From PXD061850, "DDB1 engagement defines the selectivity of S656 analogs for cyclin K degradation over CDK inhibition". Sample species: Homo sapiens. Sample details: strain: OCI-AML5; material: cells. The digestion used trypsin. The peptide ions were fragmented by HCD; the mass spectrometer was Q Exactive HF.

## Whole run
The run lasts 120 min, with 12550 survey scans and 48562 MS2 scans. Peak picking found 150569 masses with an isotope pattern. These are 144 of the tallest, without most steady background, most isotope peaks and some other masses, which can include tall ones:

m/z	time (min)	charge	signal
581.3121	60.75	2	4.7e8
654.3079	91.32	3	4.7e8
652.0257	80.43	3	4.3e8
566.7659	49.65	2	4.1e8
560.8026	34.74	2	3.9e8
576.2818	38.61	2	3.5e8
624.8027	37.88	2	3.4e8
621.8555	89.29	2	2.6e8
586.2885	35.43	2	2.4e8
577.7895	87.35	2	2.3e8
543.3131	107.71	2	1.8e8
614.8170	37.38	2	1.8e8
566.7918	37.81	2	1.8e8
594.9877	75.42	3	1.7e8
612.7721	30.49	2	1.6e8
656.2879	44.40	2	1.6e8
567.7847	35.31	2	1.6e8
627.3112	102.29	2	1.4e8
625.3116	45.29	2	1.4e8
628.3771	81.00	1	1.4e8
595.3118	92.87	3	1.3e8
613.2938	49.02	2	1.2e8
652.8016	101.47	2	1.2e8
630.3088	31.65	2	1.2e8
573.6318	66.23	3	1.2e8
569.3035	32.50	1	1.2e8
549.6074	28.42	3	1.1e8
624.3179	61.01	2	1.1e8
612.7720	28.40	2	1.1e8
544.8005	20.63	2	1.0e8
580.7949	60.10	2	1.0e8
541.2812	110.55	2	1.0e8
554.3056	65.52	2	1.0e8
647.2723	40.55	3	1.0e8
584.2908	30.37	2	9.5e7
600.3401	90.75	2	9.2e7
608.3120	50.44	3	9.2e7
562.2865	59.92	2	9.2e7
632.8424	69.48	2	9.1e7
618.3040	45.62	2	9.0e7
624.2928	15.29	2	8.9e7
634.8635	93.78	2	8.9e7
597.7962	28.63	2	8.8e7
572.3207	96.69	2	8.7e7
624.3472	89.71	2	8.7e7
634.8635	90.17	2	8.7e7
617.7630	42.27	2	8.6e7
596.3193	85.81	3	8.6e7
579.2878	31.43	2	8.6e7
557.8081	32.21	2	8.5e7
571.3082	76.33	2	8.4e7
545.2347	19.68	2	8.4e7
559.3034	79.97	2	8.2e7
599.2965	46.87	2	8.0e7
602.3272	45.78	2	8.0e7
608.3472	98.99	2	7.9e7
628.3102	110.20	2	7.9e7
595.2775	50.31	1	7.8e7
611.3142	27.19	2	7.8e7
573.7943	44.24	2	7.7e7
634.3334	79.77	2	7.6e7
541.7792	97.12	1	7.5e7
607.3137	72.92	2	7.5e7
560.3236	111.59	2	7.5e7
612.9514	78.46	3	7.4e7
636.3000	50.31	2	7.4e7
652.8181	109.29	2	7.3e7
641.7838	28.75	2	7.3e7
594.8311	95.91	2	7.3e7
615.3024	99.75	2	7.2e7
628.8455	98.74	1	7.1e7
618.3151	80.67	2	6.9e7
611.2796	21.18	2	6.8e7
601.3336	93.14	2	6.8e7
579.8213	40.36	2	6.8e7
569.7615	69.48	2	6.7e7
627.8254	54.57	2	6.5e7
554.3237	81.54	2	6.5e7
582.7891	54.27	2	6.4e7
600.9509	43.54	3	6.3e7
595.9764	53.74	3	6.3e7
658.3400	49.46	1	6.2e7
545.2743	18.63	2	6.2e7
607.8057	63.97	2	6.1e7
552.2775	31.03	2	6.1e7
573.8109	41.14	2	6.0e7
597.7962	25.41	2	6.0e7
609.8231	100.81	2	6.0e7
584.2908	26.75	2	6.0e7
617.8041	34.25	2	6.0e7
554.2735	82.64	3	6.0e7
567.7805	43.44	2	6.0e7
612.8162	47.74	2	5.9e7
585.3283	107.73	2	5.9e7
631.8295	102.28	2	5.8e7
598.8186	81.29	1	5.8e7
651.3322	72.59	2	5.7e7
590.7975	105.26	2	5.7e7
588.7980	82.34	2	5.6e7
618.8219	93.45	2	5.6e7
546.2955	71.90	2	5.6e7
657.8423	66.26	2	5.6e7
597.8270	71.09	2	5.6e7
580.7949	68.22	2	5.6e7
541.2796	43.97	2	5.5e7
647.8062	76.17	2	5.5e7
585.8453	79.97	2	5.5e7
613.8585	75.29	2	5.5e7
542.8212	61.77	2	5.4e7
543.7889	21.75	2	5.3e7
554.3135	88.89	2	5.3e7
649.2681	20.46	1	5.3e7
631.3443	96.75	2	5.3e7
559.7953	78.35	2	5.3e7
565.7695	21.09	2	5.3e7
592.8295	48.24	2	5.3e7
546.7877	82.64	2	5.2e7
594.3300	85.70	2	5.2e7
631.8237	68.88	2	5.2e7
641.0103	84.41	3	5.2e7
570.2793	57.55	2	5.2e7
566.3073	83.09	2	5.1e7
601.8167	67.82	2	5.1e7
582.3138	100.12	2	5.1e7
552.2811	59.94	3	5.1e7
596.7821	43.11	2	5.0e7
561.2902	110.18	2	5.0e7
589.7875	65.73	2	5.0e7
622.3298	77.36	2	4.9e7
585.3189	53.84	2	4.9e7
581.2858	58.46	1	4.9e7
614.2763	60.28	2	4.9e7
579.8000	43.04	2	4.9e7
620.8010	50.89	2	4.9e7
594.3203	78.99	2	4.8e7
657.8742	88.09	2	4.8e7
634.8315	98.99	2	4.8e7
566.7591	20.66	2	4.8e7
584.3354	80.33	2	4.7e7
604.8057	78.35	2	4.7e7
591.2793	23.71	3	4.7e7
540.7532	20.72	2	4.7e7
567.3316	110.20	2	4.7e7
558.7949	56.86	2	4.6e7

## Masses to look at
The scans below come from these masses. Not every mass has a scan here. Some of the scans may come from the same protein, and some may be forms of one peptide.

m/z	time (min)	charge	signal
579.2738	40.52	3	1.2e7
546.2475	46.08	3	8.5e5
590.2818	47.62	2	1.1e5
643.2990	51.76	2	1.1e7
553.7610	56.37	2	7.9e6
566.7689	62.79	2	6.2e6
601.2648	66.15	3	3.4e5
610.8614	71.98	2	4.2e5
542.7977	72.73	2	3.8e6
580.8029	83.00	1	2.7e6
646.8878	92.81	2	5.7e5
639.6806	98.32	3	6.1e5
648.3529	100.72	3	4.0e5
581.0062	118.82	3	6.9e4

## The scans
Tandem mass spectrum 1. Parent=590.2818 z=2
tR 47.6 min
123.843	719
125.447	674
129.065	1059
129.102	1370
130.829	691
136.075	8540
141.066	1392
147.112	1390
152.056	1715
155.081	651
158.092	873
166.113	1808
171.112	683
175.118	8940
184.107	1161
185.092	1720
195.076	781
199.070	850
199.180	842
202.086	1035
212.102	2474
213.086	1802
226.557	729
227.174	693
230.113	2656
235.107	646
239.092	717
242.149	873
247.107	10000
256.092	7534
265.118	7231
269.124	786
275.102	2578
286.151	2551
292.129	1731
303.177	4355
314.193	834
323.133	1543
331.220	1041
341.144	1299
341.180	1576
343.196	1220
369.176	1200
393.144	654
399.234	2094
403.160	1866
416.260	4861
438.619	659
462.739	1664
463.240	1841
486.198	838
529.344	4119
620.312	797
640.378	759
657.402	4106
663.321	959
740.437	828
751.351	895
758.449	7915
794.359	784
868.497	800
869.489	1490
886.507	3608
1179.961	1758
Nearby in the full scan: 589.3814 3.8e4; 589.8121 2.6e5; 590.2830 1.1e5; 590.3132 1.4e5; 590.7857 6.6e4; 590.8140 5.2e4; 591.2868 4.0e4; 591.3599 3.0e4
Matches:
1. (+26)-GGDLMAYDRR 85%
From: Heterogeneous nuclear ribonucleoprotein K (HNRNPK, P61978)
Ion assignments: 136.075: Y immonium | 141.066: b2 | 158.092: y1-NH3 | 175.118: y1 | 256.092: b3 | 314.193: y2-NH3 | 331.220: y2 | 341.180: a4 | 369.176: b4 | 462.739: y7++ | 463.240: y7++ isotope | 663.321: y5-NH3 | 794.359: y6-NH3

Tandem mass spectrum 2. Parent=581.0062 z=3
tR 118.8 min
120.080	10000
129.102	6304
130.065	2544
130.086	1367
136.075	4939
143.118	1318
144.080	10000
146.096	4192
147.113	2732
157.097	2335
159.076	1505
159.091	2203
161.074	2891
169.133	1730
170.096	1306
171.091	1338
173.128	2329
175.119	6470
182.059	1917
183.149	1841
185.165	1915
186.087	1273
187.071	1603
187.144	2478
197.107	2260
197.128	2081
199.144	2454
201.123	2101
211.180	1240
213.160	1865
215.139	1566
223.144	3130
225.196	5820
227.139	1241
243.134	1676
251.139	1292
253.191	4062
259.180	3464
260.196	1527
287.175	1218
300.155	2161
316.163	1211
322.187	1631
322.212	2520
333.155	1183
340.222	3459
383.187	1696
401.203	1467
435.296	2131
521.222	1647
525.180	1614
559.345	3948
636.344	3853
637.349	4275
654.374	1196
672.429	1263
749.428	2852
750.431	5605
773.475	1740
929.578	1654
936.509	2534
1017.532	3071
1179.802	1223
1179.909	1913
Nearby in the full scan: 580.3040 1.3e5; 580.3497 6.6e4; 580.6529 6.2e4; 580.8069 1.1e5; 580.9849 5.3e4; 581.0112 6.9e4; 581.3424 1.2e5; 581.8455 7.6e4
Matches:
1. (+26)-ILSISADIETIGEILK 90%
From: Heterogeneous nuclear ribonucleoprotein K (HNRNPK, P61978)
Ion assignments: 129.102: y1-H2O | 130.086: y1-NH3 | 147.113: y1 | 187.144: y3++ | 225.196: a2 | 253.191: b2 | 260.196: y2 | 300.155: int ADI | 322.212: b3-H2O | 340.222: b3 | 401.203: int ETIG | 435.296: b4-H2O | 559.345: y5 | 636.344: y12-NH3++ | 672.429: y6 | 773.475: y7

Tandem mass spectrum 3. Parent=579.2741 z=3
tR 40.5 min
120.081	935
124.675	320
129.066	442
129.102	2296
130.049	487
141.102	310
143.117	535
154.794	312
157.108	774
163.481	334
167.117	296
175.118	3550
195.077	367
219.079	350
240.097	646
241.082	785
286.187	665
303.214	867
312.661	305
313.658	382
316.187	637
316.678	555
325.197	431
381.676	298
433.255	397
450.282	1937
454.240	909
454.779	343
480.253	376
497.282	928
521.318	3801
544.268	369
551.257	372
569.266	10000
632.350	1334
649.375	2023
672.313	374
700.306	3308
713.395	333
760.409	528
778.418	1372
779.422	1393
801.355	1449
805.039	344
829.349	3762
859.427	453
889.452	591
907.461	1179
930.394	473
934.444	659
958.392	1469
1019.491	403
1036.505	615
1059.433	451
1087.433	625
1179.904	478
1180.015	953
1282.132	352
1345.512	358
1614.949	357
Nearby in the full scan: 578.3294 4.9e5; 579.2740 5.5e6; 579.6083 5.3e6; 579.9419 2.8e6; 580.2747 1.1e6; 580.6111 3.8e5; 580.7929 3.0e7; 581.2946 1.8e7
Matches:
1. RPAEDMEEEQAFKR 99%
From: Heterogeneous nuclear ribonucleoprotein K (HNRNPK, P61978)
Ion assignments: 120.081: F immonium | 157.108: y1-H2O | 175.118: y1 | 286.187: y2-NH3 | 303.214: y2 | 316.678: y5-NH3++ | 325.197: b3 | 433.255: y3-NH3 | 450.282: y3 | 454.240: b4 | 521.318: y4 | 551.257: b5-H2O | 569.266: b5 | 632.350: y5-NH3 | 649.375: y5 | 672.313: a6 | 700.306: b6 | 760.409: y6-H2O | 778.418: y6 | 779.422: y6 isotope | 801.355: a7 | 829.349: b7 | 889.452: y7-H2O | 907.461: y7 | 930.394: a8 | 958.392: b8 | 1036.505: y8 | 1059.433: a9 | 1087.433: b9

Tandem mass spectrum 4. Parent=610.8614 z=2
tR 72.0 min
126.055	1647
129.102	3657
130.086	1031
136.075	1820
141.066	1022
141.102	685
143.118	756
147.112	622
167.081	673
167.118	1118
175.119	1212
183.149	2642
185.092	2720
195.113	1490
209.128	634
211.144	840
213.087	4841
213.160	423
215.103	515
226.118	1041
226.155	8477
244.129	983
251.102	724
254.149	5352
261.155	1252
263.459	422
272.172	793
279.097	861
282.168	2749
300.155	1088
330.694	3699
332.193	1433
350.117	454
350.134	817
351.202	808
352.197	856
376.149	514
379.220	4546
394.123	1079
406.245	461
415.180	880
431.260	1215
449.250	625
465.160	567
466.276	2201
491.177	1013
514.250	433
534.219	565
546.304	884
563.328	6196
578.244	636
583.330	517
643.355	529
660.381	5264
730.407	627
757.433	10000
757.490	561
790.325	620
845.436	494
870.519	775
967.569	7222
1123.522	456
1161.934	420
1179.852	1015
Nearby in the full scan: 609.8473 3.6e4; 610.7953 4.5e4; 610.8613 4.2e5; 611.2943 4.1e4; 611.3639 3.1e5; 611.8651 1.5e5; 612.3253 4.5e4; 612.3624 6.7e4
Matches:
1. (+26)-NLPLPPPPPPR 90%
From: Heterogeneous nuclear ribonucleoprotein K (HNRNPK, P61978)
Ion assignments: 141.066: b1 | 167.118: int PP-CO | 175.119: y1 | 183.149: int LP-CO | 195.113: int PP | 211.144: int LP | 226.155: a2 | 254.149: b2 | 272.172: y2 | 282.168: y5++ | 330.694: y6++ | 351.202: b3 | 352.197: y3-NH3 | 379.220: y7++ | 449.250: y4-NH3 | 466.276: y4 | 546.304: y5-NH3 | 563.328: y5 | 643.355: y6-NH3 | 660.381: y6 | 757.433: y7 | 870.519: y8 | 967.569: y9

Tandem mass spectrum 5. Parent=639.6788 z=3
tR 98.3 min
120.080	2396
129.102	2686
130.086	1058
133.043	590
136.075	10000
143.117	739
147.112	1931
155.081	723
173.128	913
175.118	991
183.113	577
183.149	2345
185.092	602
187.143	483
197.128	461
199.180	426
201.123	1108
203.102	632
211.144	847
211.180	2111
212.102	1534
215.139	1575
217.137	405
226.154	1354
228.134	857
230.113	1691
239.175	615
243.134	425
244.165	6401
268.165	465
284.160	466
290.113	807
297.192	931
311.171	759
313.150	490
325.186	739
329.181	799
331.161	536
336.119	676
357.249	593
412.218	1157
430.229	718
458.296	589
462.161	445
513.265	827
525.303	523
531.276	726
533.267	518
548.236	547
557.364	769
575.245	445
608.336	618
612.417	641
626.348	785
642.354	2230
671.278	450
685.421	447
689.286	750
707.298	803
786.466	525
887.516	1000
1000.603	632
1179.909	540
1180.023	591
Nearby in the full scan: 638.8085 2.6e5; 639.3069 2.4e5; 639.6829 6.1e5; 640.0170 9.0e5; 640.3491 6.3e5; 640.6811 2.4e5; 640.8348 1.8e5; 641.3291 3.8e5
Matches:
1. GSYGDLGGPIITTQVTIPK 90%
From: Heterogeneous nuclear ribonucleoprotein K (HNRNPK, P61978)
Ion assignments: 129.102: y1-H2O | 130.086: y1-NH3 | 136.075: Y immonium | 147.112: y1 | 212.102: int GGP | 226.154: y2-H2O | 228.134: int LGG | 244.165: y2 | 268.165: int GPI | 290.113: b3-H2O | 311.171: int TQV-H2O | 313.150: int TTQ-H2O | 325.186: int LGGP | 329.181: int TQV | 331.161: int TTQ | 336.119: int YGD | 357.249: y3 | 430.229: int TTQV | 458.296: y4 | 462.161: b5-H2O | 557.364: y5 | 575.245: b6-H2O | 685.421: y6 | 689.286: b8-H2O | 707.298: b8 | 786.466: y7 | 887.516: y8 | 1000.603: y9

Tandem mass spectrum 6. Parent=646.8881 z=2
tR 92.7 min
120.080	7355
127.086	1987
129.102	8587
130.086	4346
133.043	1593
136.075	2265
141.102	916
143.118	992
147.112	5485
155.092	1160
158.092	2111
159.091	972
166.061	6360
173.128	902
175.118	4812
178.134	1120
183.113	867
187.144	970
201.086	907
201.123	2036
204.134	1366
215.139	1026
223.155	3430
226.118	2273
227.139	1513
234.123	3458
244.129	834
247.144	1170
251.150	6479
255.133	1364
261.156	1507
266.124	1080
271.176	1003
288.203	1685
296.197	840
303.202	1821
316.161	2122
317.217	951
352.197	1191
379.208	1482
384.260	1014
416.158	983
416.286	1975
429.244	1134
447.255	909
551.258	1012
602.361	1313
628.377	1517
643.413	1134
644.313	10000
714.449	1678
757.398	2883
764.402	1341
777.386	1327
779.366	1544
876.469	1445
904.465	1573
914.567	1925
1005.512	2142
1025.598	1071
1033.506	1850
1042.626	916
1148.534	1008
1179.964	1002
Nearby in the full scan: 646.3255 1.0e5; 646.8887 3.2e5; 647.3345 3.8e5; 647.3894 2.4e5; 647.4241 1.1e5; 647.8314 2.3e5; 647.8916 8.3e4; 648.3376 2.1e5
Matches:
1. IHQSLAGGIIGVK 99%
From: Heterogeneous nuclear ribonucleoprotein K (HNRNPK, P61978)
Ion assignments: 129.102: y1-H2O | 130.086: y1-NH3 | 147.112: y1 | 223.155: a2 | 251.150: b2 | 303.202: y3 | 379.208: b3 | 416.286: y4 | 643.413: y7 | 714.449: y8 | 764.402: b8 | 914.567: y10 | 1025.598: y11-NH3 | 1042.626: y11

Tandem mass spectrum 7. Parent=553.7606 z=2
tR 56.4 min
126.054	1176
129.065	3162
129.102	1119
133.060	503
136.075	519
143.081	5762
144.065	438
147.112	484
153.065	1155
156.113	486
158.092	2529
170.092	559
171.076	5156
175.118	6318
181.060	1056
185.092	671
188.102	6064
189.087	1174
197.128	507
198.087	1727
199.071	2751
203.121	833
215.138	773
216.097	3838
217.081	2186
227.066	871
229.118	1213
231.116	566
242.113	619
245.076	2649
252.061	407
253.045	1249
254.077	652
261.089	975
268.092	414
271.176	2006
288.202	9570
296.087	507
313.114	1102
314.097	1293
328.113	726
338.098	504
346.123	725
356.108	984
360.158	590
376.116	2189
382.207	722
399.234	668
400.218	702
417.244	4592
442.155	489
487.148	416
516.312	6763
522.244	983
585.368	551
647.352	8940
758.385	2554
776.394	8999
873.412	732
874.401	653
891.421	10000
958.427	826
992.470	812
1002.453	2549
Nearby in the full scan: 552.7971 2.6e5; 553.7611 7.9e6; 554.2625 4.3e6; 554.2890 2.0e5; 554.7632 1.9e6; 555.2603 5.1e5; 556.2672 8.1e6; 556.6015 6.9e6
Matches:
1. NTDEMVELR 99%
From: Heterogeneous nuclear ribonucleoprotein K (HNRNPK, P61978)
Ion assignments: 158.092: y1-NH3 | 175.118: y1 | 188.102: a2 | 189.087: int TD-CO | 198.087: b2-H2O | 199.071: b2-NH3 | 203.121: int MV-CO | 216.097: b2 | 217.081: int TD | 227.066: int DE-H2O | 229.118: int VE | 231.116: int MV | 245.076: int DE | 261.089: int EM | 271.176: y2-NH3 | 288.202: y2 | 313.114: b3-H2O | 314.097: b3-NH3 | 328.113: int TDE-H2O | 346.123: int TDE | 360.158: int EMV | 376.116: int DEM | 399.234: y3-H2O | 400.218: y3-NH3 | 417.244: y3 | 442.155: b4-H2O | 516.312: y4 | 647.352: y5 | 758.385: y6-H2O | 776.394: y6 | 873.412: y7-H2O | 874.401: y7-NH3 | 891.421: y7 | 992.470: y8

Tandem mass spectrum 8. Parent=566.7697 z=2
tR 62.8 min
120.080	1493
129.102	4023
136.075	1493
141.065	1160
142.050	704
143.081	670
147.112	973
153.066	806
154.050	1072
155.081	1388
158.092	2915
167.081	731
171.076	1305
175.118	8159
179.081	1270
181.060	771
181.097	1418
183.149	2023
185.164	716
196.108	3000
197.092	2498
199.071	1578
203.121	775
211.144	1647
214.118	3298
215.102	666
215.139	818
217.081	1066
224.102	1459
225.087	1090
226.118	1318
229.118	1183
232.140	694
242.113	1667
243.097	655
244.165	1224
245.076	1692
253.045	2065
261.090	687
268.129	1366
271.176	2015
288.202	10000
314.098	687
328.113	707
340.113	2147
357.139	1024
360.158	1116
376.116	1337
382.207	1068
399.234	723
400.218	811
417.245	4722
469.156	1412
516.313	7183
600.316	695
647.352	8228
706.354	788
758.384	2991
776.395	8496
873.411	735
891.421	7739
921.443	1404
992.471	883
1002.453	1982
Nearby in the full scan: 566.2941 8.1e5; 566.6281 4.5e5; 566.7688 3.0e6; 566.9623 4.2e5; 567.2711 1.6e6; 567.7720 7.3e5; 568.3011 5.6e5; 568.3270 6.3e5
Relative to scan 7, the neutral mass is about 26.02 Da heavier. The peaks in common include that scan's y1, y2, y3, y4, y5, y6, y7 and y8. Shifted by that mass: scan 7's b2 to 242.113.
Matches:
1. (+26)-NTDEMVELR 90%
From: Heterogeneous nuclear ribonucleoprotein K (HNRNPK, P61978)
Ion assignments: 141.065: b1 | 158.092: y1-NH3 | 175.118: y1 | 199.071: int TD-H2O | 214.118: a2 | 217.081: int TD | 224.102: b2-H2O | 225.087: b2-NH3 | 229.118: int VE | 242.113: b2 | 245.076: int DE | 261.090: int EM | 271.176: y2-NH3 | 288.202: y2 | 340.113: b3-NH3 | 357.139: b3 | 360.158: int EMV | 376.116: int DEM | 399.234: y3-H2O | 400.218: y3-NH3 | 417.245: y3 | 469.156: b4-NH3 | 516.313: y4 | 647.352: y5 | 758.384: y6-H2O | 776.395: y6 | 873.411: y7-H2O | 891.421: y7 | 992.471: y8

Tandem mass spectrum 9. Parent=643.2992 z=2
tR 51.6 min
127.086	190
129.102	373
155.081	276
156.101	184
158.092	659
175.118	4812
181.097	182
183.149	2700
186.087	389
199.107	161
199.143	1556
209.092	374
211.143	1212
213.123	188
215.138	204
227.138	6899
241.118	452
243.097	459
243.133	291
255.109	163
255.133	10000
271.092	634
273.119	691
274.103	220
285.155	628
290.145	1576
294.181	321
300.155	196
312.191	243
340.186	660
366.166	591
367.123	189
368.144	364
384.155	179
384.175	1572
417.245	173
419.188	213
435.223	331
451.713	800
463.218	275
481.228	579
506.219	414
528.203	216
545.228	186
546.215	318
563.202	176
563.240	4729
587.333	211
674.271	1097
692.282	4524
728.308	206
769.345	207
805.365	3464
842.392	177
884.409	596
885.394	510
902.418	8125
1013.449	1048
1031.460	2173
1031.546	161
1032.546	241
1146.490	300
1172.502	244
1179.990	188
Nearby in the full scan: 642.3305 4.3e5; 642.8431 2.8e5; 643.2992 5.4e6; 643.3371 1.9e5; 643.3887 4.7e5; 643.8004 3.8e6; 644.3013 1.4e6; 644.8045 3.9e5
Matches:
1. (+26)-IDEPLEGSEDR 85%
From: Heterogeneous nuclear ribonucleoprotein K (HNRNPK, P61978)
Ion assignments: 158.092: y1-NH3 | 175.118: y1 | 183.149: int PL-CO | 211.143: int PL | 215.138: int LE-CO | 227.138: a2 | 243.133: int LE | 255.133: b2 | 273.119: y2-NH3 | 274.103: int EGS | 290.145: y2 | 300.155: int LEG | 340.186: int EPL | 366.166: b3-H2O | 384.175: b3 | 419.188: y3 | 451.713: y8++ | 463.218: b4-H2O | 481.228: b4 | 506.219: y4 | 545.228: y5-H2O | 546.215: y5-NH3 | 563.240: y5 | 674.271: y6-H2O | 692.282: y6 | 805.365: y7 | 884.409: y8-H2O | 885.394: y8-NH3 | 902.418: y8 | 1013.449: y9-H2O | 1031.460: y9 | 1146.490: y10

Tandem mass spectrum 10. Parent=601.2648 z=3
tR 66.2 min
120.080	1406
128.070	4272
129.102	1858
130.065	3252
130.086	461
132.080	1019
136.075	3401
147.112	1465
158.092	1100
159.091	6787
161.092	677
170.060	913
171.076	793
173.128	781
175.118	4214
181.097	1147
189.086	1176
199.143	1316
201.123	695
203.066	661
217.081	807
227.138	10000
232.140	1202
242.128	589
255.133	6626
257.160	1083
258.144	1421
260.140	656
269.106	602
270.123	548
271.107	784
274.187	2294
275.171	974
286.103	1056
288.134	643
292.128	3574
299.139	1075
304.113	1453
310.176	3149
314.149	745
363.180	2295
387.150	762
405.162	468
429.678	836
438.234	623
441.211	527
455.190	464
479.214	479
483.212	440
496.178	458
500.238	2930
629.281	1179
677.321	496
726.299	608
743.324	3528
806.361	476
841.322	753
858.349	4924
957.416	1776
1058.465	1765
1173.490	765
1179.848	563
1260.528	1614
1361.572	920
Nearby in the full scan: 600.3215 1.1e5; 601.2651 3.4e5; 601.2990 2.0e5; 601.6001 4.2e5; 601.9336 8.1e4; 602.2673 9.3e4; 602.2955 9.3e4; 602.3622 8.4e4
Matches:
1. (+26)-VEWTSDTVDNEHMGR 85%
From: E3 ubiquitin-protein ligase PPP1R11 (PPP1R11, O60927)
Ion assignments: 158.092: y1-NH3 | 159.091: W immonium | 161.092: int TS-CO | 171.076: int TS-H2O | 173.128: int TV-CO | 175.118: y1 | 189.086: int TS | 201.123: int TV | 203.066: int SD | 217.081: int DT | 227.138: a2 | 232.140: y2 | 255.133: b2 | 260.140: int WT-CO | 269.106: int HM | 270.123: int WT-H2O | 286.103: int TSD-H2O | 288.134: int WT | 304.113: int TSD | 363.180: y3 | 405.162: int TSDT | 429.678: y7++ | 441.211: b3 | 479.214: y8++ | 483.212: y4-NH3 | 496.178: int DNEH | 500.238: y4 | 743.324: y6 | 841.322: y7-NH3 | 858.349: y7 | 957.416: y8 | 1058.465: y9 | 1260.528: y11 | 1361.572: y12

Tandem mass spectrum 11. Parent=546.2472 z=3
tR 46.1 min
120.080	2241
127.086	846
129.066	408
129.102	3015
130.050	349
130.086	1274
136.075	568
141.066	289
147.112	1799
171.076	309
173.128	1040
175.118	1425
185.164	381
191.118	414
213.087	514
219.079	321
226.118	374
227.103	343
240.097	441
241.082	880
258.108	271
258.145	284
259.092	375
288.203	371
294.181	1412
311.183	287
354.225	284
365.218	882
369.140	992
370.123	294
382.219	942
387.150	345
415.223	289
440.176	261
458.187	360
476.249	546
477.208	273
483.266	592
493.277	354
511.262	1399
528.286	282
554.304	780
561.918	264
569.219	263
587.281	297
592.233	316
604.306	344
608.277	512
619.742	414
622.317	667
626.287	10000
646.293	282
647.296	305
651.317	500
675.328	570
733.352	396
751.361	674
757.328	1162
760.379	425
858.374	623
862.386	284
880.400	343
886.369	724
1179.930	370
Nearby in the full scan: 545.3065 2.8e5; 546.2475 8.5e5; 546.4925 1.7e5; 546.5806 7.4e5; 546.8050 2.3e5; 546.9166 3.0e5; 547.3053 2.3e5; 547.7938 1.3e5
Matches:
1. (cam)-RPAEDMEEEQAFK 70%
From: Heterogeneous nuclear ribonucleoprotein K (HNRNPK, P61978), if the peptide is right
Ion assignments: 120.080: F immonium | 129.102: y1-H2O | 130.086: y1-NH3 | 147.112: y1 | 240.097: int EQ-H2O | 241.082: int EE-H2O | 258.108: int EQ | 259.092: int EE | 294.181: y2 | 311.183: b2 | 354.225: a3 | 365.218: y3 | 369.140: int EEQ-H2O | 382.219: b3 | 387.150: int EEQ | 458.187: int EEQA | 476.249: y4-NH3 | 483.266: a4 | 493.277: y4 | 511.262: b4 | 604.306: y5-H2O | 608.277: b5-H2O | 619.742: y10-NH3++ | 622.317: y5 | 626.287: b5 | 733.352: y6-H2O | 751.361: y6 | 757.328: b6 | 858.374: a7 | 862.386: y7-H2O | 880.400: y7 | 886.369: b7

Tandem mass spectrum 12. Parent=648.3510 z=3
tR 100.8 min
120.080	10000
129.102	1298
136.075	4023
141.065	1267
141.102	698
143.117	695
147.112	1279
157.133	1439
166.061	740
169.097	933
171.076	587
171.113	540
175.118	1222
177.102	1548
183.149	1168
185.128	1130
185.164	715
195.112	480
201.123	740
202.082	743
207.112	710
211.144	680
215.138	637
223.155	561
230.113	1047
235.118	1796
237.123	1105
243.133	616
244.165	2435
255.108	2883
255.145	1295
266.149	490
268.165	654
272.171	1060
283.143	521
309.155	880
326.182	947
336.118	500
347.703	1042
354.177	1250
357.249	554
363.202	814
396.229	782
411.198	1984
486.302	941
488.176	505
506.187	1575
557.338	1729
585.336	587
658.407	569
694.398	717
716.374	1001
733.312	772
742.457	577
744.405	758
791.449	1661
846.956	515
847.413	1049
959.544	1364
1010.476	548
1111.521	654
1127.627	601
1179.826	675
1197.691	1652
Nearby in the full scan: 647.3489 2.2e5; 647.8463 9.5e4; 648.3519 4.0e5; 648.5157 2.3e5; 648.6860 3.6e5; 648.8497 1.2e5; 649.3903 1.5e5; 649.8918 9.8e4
Matches:
1. (+26)-GSYGDLGGPIITTQVTIPK 35%
From: Heterogeneous nuclear ribonucleoprotein K (HNRNPK, P61978), if the peptide is right
Ion assignments: 129.102: y1-H2O | 136.075: Y immonium | 147.112: y1 | 171.076: b2 | 244.165: y2 | 357.249: y3 | 488.176: b5-H2O | 506.187: b5 | 733.312: b8

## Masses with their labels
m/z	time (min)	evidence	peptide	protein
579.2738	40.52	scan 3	RPAEDMEEEQAFKR	HNRNPK
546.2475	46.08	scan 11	(cam)-RPAEDMEEEQAFK (uncertain)	HNRNPK, if the peptide is right
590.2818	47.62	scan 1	(+26)-GGDLMAYDRR	HNRNPK
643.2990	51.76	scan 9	(+26)-IDEPLEGSEDR	HNRNPK
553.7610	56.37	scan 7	NTDEMVELR	HNRNPK
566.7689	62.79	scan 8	(+26)-NTDEMVELR	HNRNPK
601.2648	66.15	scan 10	(+26)-VEWTSDTVDNEHMGR	PPP1R11
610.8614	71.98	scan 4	(+26)-NLPLPPPPPPR	HNRNPK
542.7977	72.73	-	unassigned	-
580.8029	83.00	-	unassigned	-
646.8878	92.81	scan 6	IHQSLAGGIIGVK	HNRNPK
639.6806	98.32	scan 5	GSYGDLGGPIITTQVTIPK	HNRNPK
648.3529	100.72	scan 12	(+26)-GSYGDLGGPIITTQVTIPK (only a guess)	HNRNPK, if the peptide is right
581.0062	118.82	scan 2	(+26)-ILSISADIETIGEILK	HNRNPK

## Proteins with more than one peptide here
- Scans 1, 2, 3, 4, 5, 6, 7, 8 and 9: 8 peptides of Heterogeneous nuclear ribonucleoprotein K (HNRNPK, P61978). These scans cover residues 22-35, 38-46, 87-102, 151-163, 306-326, 378-396 and 423-433 of its 463 residues. Scans 11 and 12 may belong here too.